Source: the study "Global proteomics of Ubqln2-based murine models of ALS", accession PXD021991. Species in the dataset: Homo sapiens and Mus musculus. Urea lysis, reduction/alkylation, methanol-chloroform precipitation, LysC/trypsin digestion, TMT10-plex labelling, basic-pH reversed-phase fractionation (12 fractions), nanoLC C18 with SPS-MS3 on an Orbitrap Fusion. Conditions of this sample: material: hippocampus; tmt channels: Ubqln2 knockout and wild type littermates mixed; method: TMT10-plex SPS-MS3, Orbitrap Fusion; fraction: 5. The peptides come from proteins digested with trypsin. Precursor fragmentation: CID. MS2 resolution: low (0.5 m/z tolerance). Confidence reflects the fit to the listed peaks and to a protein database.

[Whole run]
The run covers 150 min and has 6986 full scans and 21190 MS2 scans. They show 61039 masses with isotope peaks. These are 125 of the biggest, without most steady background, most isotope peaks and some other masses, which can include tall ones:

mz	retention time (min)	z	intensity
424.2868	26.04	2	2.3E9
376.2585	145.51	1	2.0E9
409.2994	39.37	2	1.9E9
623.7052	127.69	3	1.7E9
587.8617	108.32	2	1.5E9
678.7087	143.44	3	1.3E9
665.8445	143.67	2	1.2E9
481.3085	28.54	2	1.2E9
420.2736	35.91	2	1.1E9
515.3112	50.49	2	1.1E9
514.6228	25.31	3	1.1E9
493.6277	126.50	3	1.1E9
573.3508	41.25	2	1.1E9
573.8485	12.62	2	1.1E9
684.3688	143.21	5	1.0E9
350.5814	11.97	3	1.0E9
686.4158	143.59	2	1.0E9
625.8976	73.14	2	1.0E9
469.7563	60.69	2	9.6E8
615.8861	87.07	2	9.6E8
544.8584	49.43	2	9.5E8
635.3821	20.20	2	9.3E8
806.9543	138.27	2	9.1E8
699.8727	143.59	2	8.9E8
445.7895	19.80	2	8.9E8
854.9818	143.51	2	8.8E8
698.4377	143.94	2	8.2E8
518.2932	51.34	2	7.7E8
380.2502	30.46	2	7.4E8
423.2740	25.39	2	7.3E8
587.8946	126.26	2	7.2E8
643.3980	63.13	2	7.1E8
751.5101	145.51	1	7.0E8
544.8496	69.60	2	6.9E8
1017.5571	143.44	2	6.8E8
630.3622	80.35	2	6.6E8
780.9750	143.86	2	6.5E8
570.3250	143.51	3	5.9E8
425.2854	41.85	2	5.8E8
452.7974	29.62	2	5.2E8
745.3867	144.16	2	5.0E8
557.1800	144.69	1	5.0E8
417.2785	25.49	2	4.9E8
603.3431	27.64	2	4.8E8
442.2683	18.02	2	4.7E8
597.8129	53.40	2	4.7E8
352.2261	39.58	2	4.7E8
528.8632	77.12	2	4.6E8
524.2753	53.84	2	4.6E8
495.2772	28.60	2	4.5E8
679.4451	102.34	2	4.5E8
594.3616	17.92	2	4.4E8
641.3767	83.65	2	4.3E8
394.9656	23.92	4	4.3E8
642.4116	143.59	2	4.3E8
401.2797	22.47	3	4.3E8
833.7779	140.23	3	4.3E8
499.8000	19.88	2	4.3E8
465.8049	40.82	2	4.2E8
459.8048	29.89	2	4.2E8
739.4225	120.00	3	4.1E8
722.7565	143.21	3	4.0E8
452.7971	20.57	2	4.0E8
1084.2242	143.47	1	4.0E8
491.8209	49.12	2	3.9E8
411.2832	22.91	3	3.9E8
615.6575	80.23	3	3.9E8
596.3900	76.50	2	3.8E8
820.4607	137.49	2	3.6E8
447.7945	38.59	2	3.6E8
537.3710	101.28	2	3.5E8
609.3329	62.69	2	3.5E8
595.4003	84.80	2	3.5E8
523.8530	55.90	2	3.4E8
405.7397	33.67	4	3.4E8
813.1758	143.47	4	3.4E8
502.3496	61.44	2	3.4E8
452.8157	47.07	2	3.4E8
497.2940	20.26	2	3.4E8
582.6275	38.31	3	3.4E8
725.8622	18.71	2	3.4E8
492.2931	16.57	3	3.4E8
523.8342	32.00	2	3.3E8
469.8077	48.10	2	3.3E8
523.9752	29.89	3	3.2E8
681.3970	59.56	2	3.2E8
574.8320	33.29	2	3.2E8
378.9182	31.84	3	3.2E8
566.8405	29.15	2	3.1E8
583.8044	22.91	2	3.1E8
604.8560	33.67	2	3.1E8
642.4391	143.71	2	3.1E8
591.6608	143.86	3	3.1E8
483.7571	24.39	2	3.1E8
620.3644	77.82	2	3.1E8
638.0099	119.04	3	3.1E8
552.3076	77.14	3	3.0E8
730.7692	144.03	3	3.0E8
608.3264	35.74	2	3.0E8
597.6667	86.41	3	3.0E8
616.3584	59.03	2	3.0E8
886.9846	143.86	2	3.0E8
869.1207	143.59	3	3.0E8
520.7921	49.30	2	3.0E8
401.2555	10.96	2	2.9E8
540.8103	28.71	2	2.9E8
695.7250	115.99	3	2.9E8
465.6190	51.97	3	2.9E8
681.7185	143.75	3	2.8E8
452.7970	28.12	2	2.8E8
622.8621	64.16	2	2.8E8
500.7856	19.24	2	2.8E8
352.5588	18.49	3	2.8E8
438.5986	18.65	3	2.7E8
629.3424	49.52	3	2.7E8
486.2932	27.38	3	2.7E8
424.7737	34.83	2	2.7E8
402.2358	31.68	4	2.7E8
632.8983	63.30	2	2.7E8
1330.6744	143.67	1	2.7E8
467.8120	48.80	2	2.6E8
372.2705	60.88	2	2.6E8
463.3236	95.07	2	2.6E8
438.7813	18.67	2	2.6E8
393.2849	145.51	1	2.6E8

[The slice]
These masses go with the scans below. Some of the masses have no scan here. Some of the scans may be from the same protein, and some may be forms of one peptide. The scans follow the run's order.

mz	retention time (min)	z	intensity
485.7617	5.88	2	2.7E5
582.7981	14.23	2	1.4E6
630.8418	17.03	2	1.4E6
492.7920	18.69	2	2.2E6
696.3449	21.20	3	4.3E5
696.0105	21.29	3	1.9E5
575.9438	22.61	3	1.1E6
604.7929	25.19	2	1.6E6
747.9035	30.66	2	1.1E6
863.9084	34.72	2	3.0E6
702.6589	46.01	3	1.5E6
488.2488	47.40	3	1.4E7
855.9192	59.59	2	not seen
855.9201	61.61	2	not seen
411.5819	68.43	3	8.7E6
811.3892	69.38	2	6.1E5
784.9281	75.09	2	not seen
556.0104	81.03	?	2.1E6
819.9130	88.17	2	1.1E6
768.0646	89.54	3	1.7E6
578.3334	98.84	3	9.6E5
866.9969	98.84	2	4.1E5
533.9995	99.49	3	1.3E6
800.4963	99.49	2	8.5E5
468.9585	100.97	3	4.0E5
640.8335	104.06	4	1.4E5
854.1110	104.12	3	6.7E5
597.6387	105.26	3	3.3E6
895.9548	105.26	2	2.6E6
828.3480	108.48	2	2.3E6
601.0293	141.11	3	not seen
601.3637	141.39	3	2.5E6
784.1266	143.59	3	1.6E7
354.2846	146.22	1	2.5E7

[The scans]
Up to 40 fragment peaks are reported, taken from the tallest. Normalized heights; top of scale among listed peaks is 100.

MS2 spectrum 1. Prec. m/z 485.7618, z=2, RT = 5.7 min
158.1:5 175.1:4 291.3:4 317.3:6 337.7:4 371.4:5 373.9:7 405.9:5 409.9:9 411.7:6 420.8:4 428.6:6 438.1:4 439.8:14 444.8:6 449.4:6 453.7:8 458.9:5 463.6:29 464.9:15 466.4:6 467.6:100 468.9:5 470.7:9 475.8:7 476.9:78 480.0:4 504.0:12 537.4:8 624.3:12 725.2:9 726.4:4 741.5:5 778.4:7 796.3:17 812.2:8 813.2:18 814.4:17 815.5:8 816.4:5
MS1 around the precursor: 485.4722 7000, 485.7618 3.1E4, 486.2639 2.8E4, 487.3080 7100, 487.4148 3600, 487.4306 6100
Explained peaks: [(158.1, "y1-NH3"), (175.1, "y1"), (317.3, "b1"), (476.9, "precursor-H2O++"), (537.4, "b3"), (624.3, "b4"), (725.2, "b5"), (726.4, "b5 13C"), (778.4, "b6-H2O"), (796.3, "b6")]
Peptide: [TMT6plex]-SGYSTAR
Probability: 0.98
From: Neurofilament light polypeptide (Nefl, P08551)

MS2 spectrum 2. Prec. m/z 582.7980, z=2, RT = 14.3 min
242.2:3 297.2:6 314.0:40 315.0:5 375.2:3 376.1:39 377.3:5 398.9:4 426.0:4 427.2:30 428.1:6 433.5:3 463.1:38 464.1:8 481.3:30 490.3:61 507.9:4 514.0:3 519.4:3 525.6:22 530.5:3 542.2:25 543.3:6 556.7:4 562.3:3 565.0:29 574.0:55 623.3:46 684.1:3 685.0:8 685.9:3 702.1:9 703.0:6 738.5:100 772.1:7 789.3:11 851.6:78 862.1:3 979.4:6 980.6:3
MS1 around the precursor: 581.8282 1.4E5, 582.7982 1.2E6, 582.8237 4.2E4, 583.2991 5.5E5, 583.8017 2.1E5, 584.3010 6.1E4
Explained peaks: [(297.2, "b3-NH3"), (314.0, "b3"), (376.1, "y1"), (377.3, "y1 13C"), (427.2, "b4"), (428.1, "b4 13C"), (463.1, "y2"), (464.1, "y2 13C"), (481.3, "y6-H2O++"), (490.3, "y6++"), (525.6, "y7++"), (542.2, "b5"), (543.3, "b5 13C"), (574.0, "precursor-H2O++"), (623.3, "y3"), (684.1, "b6-H2O"), (685.0, "b6-NH3"), (685.9, "b6-NH3 13C"), (702.1, "b6"), (738.5, "y4"), (772.1, "b7-NH3"), (789.3, "b7"), (851.6, "y5"), (979.4, "y6"), (980.6, "y6 13C")]
Peptide: NAQLDC[Carbamidomethyl]SK[TMT6plex]
Probability: 0.99
From: Methionine adenosyltransferase 2 subunit beta (Mat2b, Q99LB6)

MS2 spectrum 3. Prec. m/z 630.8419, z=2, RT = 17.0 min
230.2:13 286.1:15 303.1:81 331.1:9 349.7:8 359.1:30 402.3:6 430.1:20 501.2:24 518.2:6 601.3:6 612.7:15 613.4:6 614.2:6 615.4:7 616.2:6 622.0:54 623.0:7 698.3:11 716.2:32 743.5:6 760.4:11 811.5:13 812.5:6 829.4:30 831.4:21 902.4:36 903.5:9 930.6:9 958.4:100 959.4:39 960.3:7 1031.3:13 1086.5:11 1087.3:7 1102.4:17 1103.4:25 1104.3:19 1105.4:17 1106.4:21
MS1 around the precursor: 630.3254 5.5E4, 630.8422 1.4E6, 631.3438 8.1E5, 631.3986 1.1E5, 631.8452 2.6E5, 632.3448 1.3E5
Explained peaks: [(286.1, "y2-NH3"), (303.1, "y2"), (331.1, "a1"), (359.1, "b1"), (402.3, "a2"), (430.1, "b2"), (501.2, "b3"), (601.3, "a4"), (614.2, "y5-H2O"), (622.0, "precursor-H2O++"), (698.3, "b5-H2O"), (716.2, "b5"), (760.4, "y6"), (811.5, "b6-H2O"), (829.4, "b6"), (831.4, "y7"), (902.4, "y8"), (903.5, "y8 13C"), (958.4, "b7"), (959.4, "b7 13C"), (1086.5, "b8"), (1087.3, "b8 13C")]
Peptide: [TMT6plex]-EAAQSIEQR
Probability: 0.99
From: DENN domain-containing protein 5B (Dennd5b, A2RSQ0)

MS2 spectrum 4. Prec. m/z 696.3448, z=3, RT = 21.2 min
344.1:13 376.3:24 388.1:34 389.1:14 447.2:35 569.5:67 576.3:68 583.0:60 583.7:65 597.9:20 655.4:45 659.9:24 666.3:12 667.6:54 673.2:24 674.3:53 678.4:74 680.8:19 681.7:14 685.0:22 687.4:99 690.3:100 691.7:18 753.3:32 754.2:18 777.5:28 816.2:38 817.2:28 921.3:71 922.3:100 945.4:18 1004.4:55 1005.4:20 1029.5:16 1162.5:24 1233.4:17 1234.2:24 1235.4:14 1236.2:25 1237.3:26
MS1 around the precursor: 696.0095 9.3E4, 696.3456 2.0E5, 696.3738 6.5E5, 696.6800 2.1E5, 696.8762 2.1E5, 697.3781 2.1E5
Explained peaks: [(583.7, "b10++"), (597.9, "y12-H2O++"), (655.4, "y13++"), (667.6, "b12++"), (673.2, "b5-NH3"), (753.3, "y7"), (754.2, "y7 13C"), (777.5, "b6"), (921.3, "y9")]
Peptide: [TMT6plex]-GSNSDSPPGHPAPAPSPER via the M+1 peak
Probability: 0.45
From: Ankyrin repeat domain-containing protein 63 (Ankrd63, A2ARS0), if the peptide is right

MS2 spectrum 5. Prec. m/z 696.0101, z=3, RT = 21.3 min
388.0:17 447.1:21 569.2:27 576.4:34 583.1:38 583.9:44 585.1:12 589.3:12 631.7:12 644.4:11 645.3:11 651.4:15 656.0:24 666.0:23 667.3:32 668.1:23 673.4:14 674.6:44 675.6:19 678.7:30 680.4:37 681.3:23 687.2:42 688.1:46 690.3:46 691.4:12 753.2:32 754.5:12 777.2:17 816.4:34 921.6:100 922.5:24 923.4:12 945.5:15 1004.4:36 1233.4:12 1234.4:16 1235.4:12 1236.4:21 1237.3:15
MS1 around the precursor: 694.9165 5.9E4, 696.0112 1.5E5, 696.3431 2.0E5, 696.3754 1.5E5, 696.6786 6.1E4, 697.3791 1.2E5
Explained peaks: [(583.1, "b10++"), (585.1, "y5"), (631.7, "b11++"), (667.3, "b12++"), (753.2, "y7"), (777.2, "b6"), (921.6, "y9"), (922.5, "y9 13C")]
Peptide: [TMT6plex]-GSNSDSPPGHPAPAPSPER
Probability: 0.90
From: Ankyrin repeat domain-containing protein 63 (Ankrd63, A2ARS0)

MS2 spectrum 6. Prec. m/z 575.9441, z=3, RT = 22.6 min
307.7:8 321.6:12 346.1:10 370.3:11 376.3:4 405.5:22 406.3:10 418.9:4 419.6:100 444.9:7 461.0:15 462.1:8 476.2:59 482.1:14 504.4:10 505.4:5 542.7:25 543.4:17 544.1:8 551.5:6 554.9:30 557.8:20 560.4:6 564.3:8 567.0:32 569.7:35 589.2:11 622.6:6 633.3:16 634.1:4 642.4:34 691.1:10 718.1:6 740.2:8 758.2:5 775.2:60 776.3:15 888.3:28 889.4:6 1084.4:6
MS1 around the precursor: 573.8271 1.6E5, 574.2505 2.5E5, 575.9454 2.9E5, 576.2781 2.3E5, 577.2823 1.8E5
Explained peaks: [(321.6, "b3++"), (346.1, "y3"), (370.3, "b4++"), (419.6, "b5++"), (444.9, "y8++"), (461.0, "y4"), (476.2, "b6++"), (482.1, "b2"), (542.7, "y10++"), (560.4, "b8-H2O++"), (569.7, "b8++"), (589.2, "y5"), (622.6, "y11++"), (633.3, "b9++"), (691.1, "y12++ or b10++"), (718.1, "y6"), (758.2, "y7-NH3"), (775.2, "y7"), (888.3, "y8"), (889.4, "y8 13C"), (1084.4, "y10")]
Peptide: [TMT6plex]-DHC[Carbamidomethyl]PVLGEQN[Deamidated]GNR
Probability: 0.90
Could also be: [TMT6plex]-DHC[Carbamidomethyl]PVLGEQNGN[Deamidated]R - 0.05
Same sequence; the site is what is uncertain.
From: E3 ubiquitin-protein ligase MIB1 (Mib1, Q80SY4)

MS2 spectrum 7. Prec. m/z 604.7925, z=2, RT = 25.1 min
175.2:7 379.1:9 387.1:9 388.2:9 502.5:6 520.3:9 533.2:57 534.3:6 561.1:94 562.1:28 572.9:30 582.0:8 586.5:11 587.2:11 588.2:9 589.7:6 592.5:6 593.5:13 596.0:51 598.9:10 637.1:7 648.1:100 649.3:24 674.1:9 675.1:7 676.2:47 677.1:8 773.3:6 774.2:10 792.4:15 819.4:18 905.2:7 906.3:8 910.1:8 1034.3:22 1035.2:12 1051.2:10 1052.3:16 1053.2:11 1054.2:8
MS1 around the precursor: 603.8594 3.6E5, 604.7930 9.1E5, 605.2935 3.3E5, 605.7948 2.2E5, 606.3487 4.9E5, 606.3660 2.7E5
Explained peaks: [(175.2, "y1"), (387.1, "y7-H2O++"), (533.2, "b3"), (534.3, "b3 13C"), (561.1, "y5"), (562.1, "y5 13C"), (596.0, "precursor-H2O++"), (648.1, "b4"), (649.3, "b4 13C"), (676.2, "y6"), (677.1, "y6 13C"), (773.3, "y7-H2O"), (774.2, "b6-H2O or y7-NH3"), (792.4, "b6"), (1034.3, "b8"), (1035.2, "b8 13C")]
Peptide: [TMT6plex]-GMDDGSLER
Probability: 0.90
Could also be: [TMT6plex]-C[Carbamidomethyl]EESGLER - 0.05
The fragments do not clearly separate these candidates.
From: DENN domain-containing protein 5A (Dennd5a, Q6PAL8)

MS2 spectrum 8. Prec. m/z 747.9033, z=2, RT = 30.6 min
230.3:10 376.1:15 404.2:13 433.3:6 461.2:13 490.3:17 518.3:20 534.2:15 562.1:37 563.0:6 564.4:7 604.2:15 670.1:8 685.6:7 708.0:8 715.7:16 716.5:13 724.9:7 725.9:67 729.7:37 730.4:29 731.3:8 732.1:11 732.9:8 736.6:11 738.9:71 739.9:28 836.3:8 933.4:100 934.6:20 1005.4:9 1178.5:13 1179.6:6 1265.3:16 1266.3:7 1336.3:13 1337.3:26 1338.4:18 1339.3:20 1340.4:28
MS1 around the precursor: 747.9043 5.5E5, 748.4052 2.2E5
Explained peaks: [(376.1, "y1 or a2"), (404.2, "b2"), (461.2, "b3"), (490.3, "y3"), (534.2, "a4"), (562.1, "b4"), (563.0, "b4 13C"), (604.2, "y4"), (738.9, "precursor-H2O++"), (836.3, "y6"), (933.4, "y7"), (934.6, "y7 13C"), (1005.4, "b8"), (1178.5, "y10"), (1179.6, "y10 13C")]
Peptide: [TMT6plex]-SSGTPTMNGGK[TMT6plex]
Probability: 0.99
From: Fibroblast growth factor 12 (Fgf12, P61329)

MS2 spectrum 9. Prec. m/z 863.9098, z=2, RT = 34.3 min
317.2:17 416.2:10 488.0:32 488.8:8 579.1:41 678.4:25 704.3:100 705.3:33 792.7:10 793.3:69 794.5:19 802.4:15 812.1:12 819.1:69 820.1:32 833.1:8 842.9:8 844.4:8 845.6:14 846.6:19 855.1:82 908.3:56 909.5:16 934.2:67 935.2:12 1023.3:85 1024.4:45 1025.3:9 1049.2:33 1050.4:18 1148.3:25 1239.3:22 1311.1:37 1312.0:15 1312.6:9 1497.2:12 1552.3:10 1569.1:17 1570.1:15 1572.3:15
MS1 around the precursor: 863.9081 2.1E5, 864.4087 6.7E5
Explained peaks: [(317.2, "b1"), (416.2, "b2"), (488.0, "y5"), (579.1, "b3"), (678.4, "b4"), (704.3, "y7"), (705.3, "y7 13C"), (793.3, "b5"), (794.5, "b5 13C"), (819.1, "y8"), (820.1, "y8 13C"), (855.1, "precursor-H2O++"), (908.3, "b6"), (909.5, "b6 13C"), (934.2, "y9"), (935.2, "y9 13C"), (1023.3, "b7"), (1024.4, "b7 13C"), (1049.2, "y10"), (1050.4, "y10 13C"), (1148.3, "y11"), (1239.3, "b9"), (1311.1, "y12"), (1312.0, "y12 13C")]
Peptide: [TMT6plex]-SVYVDDDSEAAGNR
Probability: 0.99
From: Adhesion G protein-coupled receptor L1 (Adgrl1, Q80TR1)

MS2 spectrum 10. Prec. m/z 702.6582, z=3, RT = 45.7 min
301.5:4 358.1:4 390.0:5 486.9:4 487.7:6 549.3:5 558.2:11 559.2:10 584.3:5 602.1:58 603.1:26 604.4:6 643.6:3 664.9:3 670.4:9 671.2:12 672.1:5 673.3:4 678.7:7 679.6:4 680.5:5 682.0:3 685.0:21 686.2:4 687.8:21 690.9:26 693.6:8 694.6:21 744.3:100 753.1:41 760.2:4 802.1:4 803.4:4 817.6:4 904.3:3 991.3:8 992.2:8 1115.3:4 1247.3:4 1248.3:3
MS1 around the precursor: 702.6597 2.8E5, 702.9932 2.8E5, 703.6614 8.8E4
Explained peaks: [(301.5, "y6++"), (358.1, "y7++"), (390.0, "b1"), (549.3, "y11-H2O++"), (558.2, "y11++"), (602.1, "y6"), (603.1, "y6 13C"), (643.6, "b11-H2O++"), (744.3, "b13-H2O++ or b13-NH3++"), (753.1, "b13++"), (760.2, "b5"), (904.3, "b7"), (991.3, "b8"), (1115.3, "y11")]
Peptide: [TMT6plex]-C[Carbamidomethyl]PGSEGSSPTDSIPGEGSR
Probability: 0.99
From: SURP and G-patch domain-containing protein 2 (Sugp2, Q8CH09)

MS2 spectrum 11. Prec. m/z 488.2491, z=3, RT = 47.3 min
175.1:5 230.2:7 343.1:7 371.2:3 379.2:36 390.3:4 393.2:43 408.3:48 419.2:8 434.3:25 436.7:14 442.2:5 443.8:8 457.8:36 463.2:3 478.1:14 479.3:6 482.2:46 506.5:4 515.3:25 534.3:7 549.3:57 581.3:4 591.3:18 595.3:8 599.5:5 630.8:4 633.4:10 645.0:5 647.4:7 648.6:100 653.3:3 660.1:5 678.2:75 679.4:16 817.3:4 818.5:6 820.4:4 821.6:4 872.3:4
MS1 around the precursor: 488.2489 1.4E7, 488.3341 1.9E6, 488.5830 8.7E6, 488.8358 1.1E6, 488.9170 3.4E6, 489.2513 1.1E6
Explained peaks: [(175.1, "y1"), (393.2, "b5++"), (408.3, "y6++"), (434.3, "y3"), (436.7, "y7++"), (457.8, "b6++"), (478.1, "b2"), (479.3, "b2 13C"), (482.2, "precursor-H2O+++"), (515.3, "b7++"), (549.3, "y4"), (591.3, "b3"), (595.3, "b8++"), (645.0, "b9++"), (678.2, "y5"), (872.3, "y7")]
Peptide: [TMT6plex]-TFLGHEDC[Carbamidomethyl]VR
Probability: 0.99
From: Phospholipase A-2-activating protein (Plaa, P27612)

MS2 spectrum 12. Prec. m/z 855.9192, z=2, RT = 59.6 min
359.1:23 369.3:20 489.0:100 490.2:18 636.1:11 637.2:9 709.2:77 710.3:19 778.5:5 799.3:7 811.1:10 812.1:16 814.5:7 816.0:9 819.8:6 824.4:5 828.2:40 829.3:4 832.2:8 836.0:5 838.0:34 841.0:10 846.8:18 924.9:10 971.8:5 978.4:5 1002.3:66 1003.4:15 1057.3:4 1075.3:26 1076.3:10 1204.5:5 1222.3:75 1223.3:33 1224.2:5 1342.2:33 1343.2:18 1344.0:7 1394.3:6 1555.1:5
Explained peaks: [(489.0, "b3"), (490.2, "b3 13C"), (636.1, "b4"), (709.2, "y7"), (710.3, "y7 13C"), (812.1, "b6-H2O"), (846.8, "precursor-H2O++"), (978.4, "y10"), (1002.3, "b8"), (1003.4, "b8 13C"), (1057.3, "y11-H2O"), (1075.3, "y11"), (1076.3, "y11 13C"), (1204.5, "y12-H2O"), (1222.3, "y12"), (1223.3, "y12 13C"), (1394.3, "y14")]
Peptide: [TMT6plex]-SGDFPPGDGGPEPPR
Probability: 0.99
From: Adhesion G protein-coupled receptor L1 (Adgrl1, Q80TR1)

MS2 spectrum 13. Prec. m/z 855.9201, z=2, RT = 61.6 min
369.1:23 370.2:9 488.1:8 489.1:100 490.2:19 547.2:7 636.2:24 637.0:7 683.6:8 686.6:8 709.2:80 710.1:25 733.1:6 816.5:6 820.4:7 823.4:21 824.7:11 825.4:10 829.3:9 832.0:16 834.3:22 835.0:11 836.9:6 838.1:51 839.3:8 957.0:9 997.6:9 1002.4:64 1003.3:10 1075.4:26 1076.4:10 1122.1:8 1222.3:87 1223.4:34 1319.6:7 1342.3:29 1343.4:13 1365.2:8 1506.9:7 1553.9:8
The same precursor as scan 12, but 2 min later. Recurring here: that scan's b3, b4, b8, y7, y11 and y12.
Explained peaks: [(369.1, "y3"), (489.1, "b3"), (490.2, "b3 13C"), (636.2, "b4"), (637.0, "b4 13C"), (709.2, "y7"), (710.1, "y7 13C"), (733.1, "b5"), (1002.4, "b8"), (1003.3, "b8 13C"), (1075.4, "y11"), (1076.4, "y11 13C"), (1222.3, "y12"), (1223.4, "y12 13C"), (1319.6, "y13-H2O")]
Peptide: [TMT6plex]-SGDFPPGDGGPEPPR
Probability: 0.90
From: Adhesion G protein-coupled receptor L1 (Adgrl1, Q80TR1)

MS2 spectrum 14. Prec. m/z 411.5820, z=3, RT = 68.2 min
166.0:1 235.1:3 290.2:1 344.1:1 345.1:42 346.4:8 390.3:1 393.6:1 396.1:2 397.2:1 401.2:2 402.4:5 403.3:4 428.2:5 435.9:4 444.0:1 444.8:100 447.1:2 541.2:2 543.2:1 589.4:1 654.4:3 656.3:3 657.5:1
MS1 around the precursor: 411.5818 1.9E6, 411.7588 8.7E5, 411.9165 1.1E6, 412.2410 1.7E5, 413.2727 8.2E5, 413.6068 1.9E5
Explained peaks: [(345.1, "b1"), (428.2, "y4"), (444.8, "y8++"), (541.2, "y5"), (654.4, "y6")]
Peptide: [TMT6plex]-DPHLLPGVR
Probability: 0.99
From: Metabotropic glutamate receptor 2 (Grm2, Q14BI2)

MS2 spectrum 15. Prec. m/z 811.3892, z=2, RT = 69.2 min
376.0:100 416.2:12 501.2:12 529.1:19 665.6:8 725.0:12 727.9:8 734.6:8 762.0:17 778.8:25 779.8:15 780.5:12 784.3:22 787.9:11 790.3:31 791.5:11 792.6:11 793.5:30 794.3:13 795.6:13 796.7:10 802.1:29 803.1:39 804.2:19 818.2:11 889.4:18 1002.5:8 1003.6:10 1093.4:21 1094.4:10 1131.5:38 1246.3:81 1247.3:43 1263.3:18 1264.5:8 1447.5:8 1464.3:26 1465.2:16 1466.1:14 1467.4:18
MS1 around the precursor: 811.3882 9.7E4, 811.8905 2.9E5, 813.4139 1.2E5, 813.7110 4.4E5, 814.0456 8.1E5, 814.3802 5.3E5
Explained peaks: [(376.0, "y4"), (416.2, "b2"), (501.2, "a3"), (529.1, "b3"), (790.3, "a5"), (802.1, "precursor-H2O++"), (803.1, "precursor-NH3++"), (818.2, "b5"), (889.4, "b6"), (1002.5, "b7"), (1093.4, "y10"), (1094.4, "y10 13C"), (1131.5, "b8"), (1246.3, "b9"), (1247.3, "b9 13C"), (1263.3, "y12"), (1447.5, "b12")]
Peptide: [TMT6plex]-EGIC[Carbamidomethyl]EALEDSGGR
Probability: 0.99
From: Matrilin-2 (Matn2, O08746)

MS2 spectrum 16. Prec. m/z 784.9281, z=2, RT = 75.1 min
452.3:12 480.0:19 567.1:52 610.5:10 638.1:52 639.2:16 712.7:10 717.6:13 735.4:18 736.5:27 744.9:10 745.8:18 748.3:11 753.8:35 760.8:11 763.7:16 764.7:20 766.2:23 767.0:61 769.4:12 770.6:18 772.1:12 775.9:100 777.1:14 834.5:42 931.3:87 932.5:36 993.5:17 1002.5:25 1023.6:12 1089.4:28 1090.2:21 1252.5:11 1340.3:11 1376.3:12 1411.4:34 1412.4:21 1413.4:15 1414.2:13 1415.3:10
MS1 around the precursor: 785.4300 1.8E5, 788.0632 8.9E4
Explained peaks: [(452.3, "a2"), (480.0, "b2"), (567.1, "b3"), (638.1, "b4"), (639.2, "b4 13C"), (735.4, "b5 or y7"), (775.9, "precursor-H2O++"), (834.5, "y8"), (931.3, "y9"), (932.5, "y9 13C"), (1002.5, "y10"), (1089.4, "y11"), (1252.5, "y12")]
Peptide: [TMT6plex]-SYSAPVSSSLSVR
Probability: 0.99
From: Neurofilament light polypeptide (Nefl, P08551)

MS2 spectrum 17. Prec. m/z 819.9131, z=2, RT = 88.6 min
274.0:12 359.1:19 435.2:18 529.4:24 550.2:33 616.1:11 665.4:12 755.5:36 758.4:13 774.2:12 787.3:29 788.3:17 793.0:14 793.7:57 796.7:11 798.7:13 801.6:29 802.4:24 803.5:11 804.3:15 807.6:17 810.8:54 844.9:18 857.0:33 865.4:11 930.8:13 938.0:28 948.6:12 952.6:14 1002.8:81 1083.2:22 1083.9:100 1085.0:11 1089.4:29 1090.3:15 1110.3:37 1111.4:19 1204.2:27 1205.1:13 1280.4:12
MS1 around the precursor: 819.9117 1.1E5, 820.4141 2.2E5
Explained peaks: [(359.1, "b1"), (435.2, "y3"), (529.4, "b3"), (550.2, "y4"), (616.1, "b4"), (665.4, "y5"), (758.4, "b6"), (810.8, "precursor-H2O++"), (1089.4, "b9"), (1090.3, "b9 13C"), (1110.3, "y10"), (1111.4, "y10 13C"), (1280.4, "y12")]
Peptide: [TMT6plex]-EAVSAASEDDIFR
Probability: 0.99
From: Voltage-dependent L-type calcium channel subunit alpha-1C (Cacna1c, Q01815)

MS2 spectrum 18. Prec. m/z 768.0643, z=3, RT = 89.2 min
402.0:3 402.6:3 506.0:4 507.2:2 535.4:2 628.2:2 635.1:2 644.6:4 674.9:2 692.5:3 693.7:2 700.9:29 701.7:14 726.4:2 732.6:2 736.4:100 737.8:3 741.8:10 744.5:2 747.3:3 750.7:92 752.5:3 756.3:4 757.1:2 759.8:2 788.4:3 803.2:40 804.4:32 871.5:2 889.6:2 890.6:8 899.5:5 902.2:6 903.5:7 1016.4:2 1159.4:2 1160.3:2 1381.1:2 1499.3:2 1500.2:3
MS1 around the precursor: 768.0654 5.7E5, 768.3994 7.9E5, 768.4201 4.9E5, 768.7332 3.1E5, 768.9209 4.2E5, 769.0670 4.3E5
Explained peaks: [(402.0, "y7++"), (506.0, "y4"), (700.9, "b13++"), (741.8, "b14-H2O++ or b14-NH3++"), (750.7, "b14++"), (803.2, "y7"), (902.2, "y8"), (1159.4, "b11")]
Peptide: [TMT6plex]-ASANLGQGSGSQLVPTVC[Carbamidomethyl]NGR
Probability: 0.90
From: Metabotropic glutamate receptor 2 (Grm2, Q14BI2)

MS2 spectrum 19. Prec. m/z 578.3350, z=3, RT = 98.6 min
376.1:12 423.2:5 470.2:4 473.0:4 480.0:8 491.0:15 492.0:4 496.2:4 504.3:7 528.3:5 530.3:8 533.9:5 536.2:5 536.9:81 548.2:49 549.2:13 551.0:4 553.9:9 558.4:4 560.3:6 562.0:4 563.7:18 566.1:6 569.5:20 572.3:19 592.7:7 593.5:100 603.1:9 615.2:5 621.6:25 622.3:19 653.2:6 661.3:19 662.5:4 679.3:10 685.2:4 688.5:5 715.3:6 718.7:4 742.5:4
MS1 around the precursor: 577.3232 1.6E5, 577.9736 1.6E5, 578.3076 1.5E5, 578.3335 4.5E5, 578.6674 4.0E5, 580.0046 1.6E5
Explained peaks: [(376.1, "y1"), (491.0, "y2"), (492.0, "y2 13C"), (536.9, "b8++"), (548.2, "y3"), (549.2, "y3 13C"), (572.3, "precursor-H2O+++"), (593.5, "b9++"), (621.6, "b10++"), (661.3, "y4"), (662.5, "y4 13C"), (679.3, "b11++")]
Peptide: [TMT6plex]-SETAQVNLLGDK[TMT6plex]
Probability: 0.99
From: Peptide-N(4)-(N-acetyl-beta-glucosaminyl)asparagine amidase (Ngly1, Q9JI78)

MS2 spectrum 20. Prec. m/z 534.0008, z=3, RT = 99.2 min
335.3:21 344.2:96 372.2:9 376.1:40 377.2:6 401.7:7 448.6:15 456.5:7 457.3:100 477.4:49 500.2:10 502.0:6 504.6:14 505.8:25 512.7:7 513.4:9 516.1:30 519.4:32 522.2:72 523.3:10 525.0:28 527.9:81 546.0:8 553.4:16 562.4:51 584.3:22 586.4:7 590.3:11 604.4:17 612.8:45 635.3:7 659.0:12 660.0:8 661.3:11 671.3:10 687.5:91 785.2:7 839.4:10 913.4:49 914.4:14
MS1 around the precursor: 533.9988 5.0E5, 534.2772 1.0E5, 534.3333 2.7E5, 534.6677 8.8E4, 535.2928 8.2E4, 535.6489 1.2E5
Explained peaks: [(344.2, "y4++"), (376.1, "y1"), (377.2, "y1 13C"), (457.3, "b6++"), (505.8, "b7++"), (527.9, "precursor-H2O+++"), (553.4, "b8-H2O++"), (562.4, "b8++"), (584.3, "b3"), (590.3, "y3"), (612.8, "b9++"), (671.3, "b4"), (687.5, "y4"), (785.2, "b5"), (913.4, "b6"), (914.4, "b6 13C")]
Peptide: [TMT6plex]-QLLSNQPLTK[TMT6plex]
Probability: 0.99
From: DENN domain-containing protein 5B (Dennd5b, A2RSQ0)

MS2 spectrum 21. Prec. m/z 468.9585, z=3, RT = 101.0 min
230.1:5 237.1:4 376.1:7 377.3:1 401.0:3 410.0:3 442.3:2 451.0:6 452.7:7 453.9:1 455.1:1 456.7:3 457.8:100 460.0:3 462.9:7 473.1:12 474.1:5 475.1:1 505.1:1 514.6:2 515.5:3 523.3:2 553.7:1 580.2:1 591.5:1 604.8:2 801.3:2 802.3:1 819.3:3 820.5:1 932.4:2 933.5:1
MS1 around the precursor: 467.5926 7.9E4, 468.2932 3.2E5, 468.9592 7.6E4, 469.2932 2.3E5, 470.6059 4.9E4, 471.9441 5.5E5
Explained peaks: [(237.1, "y2++"), (376.1, "y1"), (377.3, "y1 13C"), (410.0, "b5++"), (457.8, "b6-H2O++"), (462.9, "precursor-H2O+++"), (473.1, "y2"), (819.3, "b5"), (932.4, "b6"), (933.5, "b6 13C")]
Peptide: [TMT6plex]-QVFQSLPK[TMT6plex]
Probability: 0.40
Could also be: [TMT6plex]-FQLNSLPK[TMT6plex] - 0.15
The fragments do not clearly separate these candidates.

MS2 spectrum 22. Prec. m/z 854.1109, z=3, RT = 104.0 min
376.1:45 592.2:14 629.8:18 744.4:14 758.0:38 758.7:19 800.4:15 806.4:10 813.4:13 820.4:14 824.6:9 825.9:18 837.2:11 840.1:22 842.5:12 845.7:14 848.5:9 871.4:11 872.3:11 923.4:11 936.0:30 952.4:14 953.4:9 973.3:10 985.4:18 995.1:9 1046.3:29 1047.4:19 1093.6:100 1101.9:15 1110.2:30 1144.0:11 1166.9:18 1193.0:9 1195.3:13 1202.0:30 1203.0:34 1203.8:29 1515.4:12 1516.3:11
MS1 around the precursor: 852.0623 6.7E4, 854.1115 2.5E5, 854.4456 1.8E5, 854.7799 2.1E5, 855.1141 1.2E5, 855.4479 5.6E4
Explained peaks: [(376.1, "y1"), (592.2, "y3"), (629.8, "b8++"), (758.0, "b10++"), (806.4, "b11++"), (820.4, "y5"), (845.7, "y12++"), (871.4, "b5"), (923.4, "y13++"), (973.3, "y14++"), (985.4, "b14++"), (1046.3, "y7"), (1047.4, "y7 13C")]
Peptide: [TMT6plex]-LC[Carbamidomethyl]IVRPC[Carbamidomethyl]EQEPEEVTDK[TMT6plex]
Probability: 0.99
From: CCN family member 3 (Ccn3, Q64299)

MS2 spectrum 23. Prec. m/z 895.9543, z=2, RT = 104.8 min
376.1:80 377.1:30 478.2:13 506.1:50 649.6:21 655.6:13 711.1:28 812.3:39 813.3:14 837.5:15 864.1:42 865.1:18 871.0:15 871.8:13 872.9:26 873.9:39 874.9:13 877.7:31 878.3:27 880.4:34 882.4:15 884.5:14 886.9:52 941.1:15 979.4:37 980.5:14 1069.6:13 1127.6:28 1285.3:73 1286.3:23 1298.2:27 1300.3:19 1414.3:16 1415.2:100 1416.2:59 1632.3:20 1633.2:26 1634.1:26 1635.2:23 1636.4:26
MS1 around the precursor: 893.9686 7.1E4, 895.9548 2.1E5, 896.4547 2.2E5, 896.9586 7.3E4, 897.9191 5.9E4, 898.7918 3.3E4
Explained peaks: [(376.1, "y1"), (478.2, "a2"), (506.1, "b2"), (711.1, "y4"), (812.3, "y5"), (813.3, "y5 13C"), (886.9, "precursor-H2O++"), (941.1, "y6"), (979.4, "b6"), (980.5, "b6 13C"), (1127.6, "y7"), (1285.3, "y9"), (1286.3, "y9 13C"), (1300.3, "b9"), (1414.3, "y10")]
Peptide: [TMT6plex]-FEGTWETGYDK[TMT6plex]
Probability: 0.99
From: Adhesion G protein-coupled receptor L1 (Adgrl1, Q80TR1)

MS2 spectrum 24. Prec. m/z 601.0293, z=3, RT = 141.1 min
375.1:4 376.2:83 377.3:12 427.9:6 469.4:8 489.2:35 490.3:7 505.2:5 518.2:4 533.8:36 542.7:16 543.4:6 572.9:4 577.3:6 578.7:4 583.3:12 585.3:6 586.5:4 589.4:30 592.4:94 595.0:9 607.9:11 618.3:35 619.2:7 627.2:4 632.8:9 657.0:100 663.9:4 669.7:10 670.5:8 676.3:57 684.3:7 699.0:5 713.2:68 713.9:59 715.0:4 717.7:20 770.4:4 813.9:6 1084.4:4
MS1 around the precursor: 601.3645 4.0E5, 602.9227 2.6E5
Explained peaks: [(376.2, "y1"), (377.3, "y1 13C"), (427.9, "b6++"), (469.4, "b7-H2O++"), (489.2, "y2"), (490.3, "y2 13C"), (533.8, "b8-H2O++"), (542.7, "b8++"), (583.3, "b9-H2O++"), (592.4, "b9++"), (595.0, "precursor-H2O+++"), (618.3, "y3"), (619.2, "y3 13C"), (657.0, "b10++"), (713.2, "b11++"), (717.7, "y4"), (1084.4, "b8")]
Peptide: [TMT6plex]-LLPEATTEVEIK[TMT6plex]
Probability: 0.90
From: Sodium channel protein type 8 subunit alpha (Scn8a, Q9WTU3)

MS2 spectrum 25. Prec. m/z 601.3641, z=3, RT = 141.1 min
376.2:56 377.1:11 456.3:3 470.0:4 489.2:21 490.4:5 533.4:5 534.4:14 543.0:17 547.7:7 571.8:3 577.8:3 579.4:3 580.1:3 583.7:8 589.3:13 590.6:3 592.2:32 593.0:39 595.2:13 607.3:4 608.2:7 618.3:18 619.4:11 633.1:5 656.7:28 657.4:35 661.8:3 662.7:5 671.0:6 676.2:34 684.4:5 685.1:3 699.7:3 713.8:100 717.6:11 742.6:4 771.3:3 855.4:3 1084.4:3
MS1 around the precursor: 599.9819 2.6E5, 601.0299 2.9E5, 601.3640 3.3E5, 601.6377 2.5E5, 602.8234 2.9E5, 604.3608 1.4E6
Explained peaks: [(376.2, "y1"), (377.1, "y1 13C"), (456.3, "b2"), (489.2, "y2"), (490.4, "y2 13C"), (543.0, "b8++"), (592.2, "b9++"), (595.2, "precursor-H2O+++"), (618.3, "y3"), (656.7, "b10++"), (713.8, "b11++"), (717.6, "y4"), (1084.4, "b8")]
Peptide: [TMT6plex]-LLPEATTEVEIK[TMT6plex] via the M+1 peak
Probability: 0.90
From: Sodium channel protein type 8 subunit alpha (Scn8a, Q9WTU3)

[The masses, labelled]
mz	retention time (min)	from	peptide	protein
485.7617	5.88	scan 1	[TMT6plex]-SGYSTAR	Nefl
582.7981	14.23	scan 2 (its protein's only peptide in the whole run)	NAQLDC[Carbamidomethyl]SK[TMT6plex]	Mat2b (rests on one peptide)
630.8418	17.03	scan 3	[TMT6plex]-EAAQSIEQR	Dennd5b
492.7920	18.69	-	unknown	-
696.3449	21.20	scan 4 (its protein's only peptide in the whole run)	[TMT6plex]-GSNSDSPPGHPAPAPSPER via the M+1 peak (only a guess)	Ankrd63, if the peptide is right (rests on one peptide)
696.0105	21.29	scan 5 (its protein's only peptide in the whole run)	[TMT6plex]-GSNSDSPPGHPAPAPSPER	Ankrd63 (rests on one peptide)
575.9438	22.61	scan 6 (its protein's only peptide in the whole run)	[TMT6plex]-DHC[Carbamidomethyl]PVLGEQN[Deamidated]GNR (site uncertain)	Mib1 (rests on one peptide)
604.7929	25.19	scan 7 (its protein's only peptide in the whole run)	[TMT6plex]-GMDDGSLER	Dennd5a (rests on one peptide)
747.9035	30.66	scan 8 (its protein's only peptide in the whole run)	[TMT6plex]-SSGTPTMNGGK[TMT6plex]	Fgf12 (rests on one peptide)
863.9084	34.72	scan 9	[TMT6plex]-SVYVDDDSEAAGNR	Adgrl1
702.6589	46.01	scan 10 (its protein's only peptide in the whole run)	[TMT6plex]-C[Carbamidomethyl]PGSEGSSPTDSIPGEGSR	Sugp2 (rests on one peptide)
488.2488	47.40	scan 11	[TMT6plex]-TFLGHEDC[Carbamidomethyl]VR	Plaa
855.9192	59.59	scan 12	[TMT6plex]-SGDFPPGDGGPEPPR	Adgrl1
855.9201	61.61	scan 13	[TMT6plex]-SGDFPPGDGGPEPPR	Adgrl1
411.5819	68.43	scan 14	[TMT6plex]-DPHLLPGVR	Grm2
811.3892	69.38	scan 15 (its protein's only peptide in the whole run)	[TMT6plex]-EGIC[Carbamidomethyl]EALEDSGGR	Matn2 (rests on one peptide)
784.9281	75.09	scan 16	[TMT6plex]-SYSAPVSSSLSVR	Nefl
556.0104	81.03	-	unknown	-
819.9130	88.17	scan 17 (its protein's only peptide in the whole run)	[TMT6plex]-EAVSAASEDDIFR	Cacna1c (rests on one peptide)
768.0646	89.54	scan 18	[TMT6plex]-ASANLGQGSGSQLVPTVC[Carbamidomethyl]NGR	Grm2
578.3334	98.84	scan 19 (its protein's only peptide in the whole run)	[TMT6plex]-SETAQVNLLGDK[TMT6plex]	Ngly1 (rests on one peptide)
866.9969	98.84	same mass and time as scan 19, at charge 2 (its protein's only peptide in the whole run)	[TMT6plex]-SETAQVNLLGDK[TMT6plex]	Ngly1 (rests on one peptide)
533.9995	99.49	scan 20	[TMT6plex]-QLLSNQPLTK[TMT6plex]	Dennd5b
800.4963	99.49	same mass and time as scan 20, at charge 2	[TMT6plex]-QLLSNQPLTK[TMT6plex]	Dennd5b
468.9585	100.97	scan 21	[TMT6plex]-QVFQSLPK[TMT6plex] (only a guess)	-
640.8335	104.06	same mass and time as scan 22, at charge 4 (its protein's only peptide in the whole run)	[TMT6plex]-LC[Carbamidomethyl]IVRPC[Carbamidomethyl]EQEPEEVTDK[TMT6plex]	Ccn3 (rests on one peptide)
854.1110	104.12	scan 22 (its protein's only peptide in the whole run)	[TMT6plex]-LC[Carbamidomethyl]IVRPC[Carbamidomethyl]EQEPEEVTDK[TMT6plex]	Ccn3 (rests on one peptide)
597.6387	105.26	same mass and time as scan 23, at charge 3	[TMT6plex]-FEGTWETGYDK[TMT6plex]	Adgrl1
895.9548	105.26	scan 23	[TMT6plex]-FEGTWETGYDK[TMT6plex]	Adgrl1
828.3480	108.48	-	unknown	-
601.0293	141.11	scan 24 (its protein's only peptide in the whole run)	[TMT6plex]-LLPEATTEVEIK[TMT6plex]	Scn8a (rests on one peptide)
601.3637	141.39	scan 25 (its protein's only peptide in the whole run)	[TMT6plex]-LLPEATTEVEIK[TMT6plex] via the M+1 peak	Scn8a (rests on one peptide)
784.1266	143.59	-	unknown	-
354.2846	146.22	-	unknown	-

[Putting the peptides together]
- Scans 1 and 16: 2 peptides of Neurofilament light polypeptide (Nefl, P08551). These scans cover residues 31-37 and 42-54 of its 543 residues.
- Scans 3 and 20: 2 peptides of DENN domain-containing protein 5B (Dennd5b, A2RSQ0). These scans cover residues 619-627 and 885-894 of its 1274 residues.
- Scans 9, 12, 13 and 23: 3 peptides of Adhesion G protein-coupled receptor L1 (Adgrl1, Q80TR1). These scans cover residues 297-307, 325-338 and 1250-1264 of its 1466 residues.
- Scans 14 and 18: 2 peptides of Metabotropic glutamate receptor 2 (Grm2, Q14BI2). These scans cover residues 75-83 and 842-862 of its 872 residues.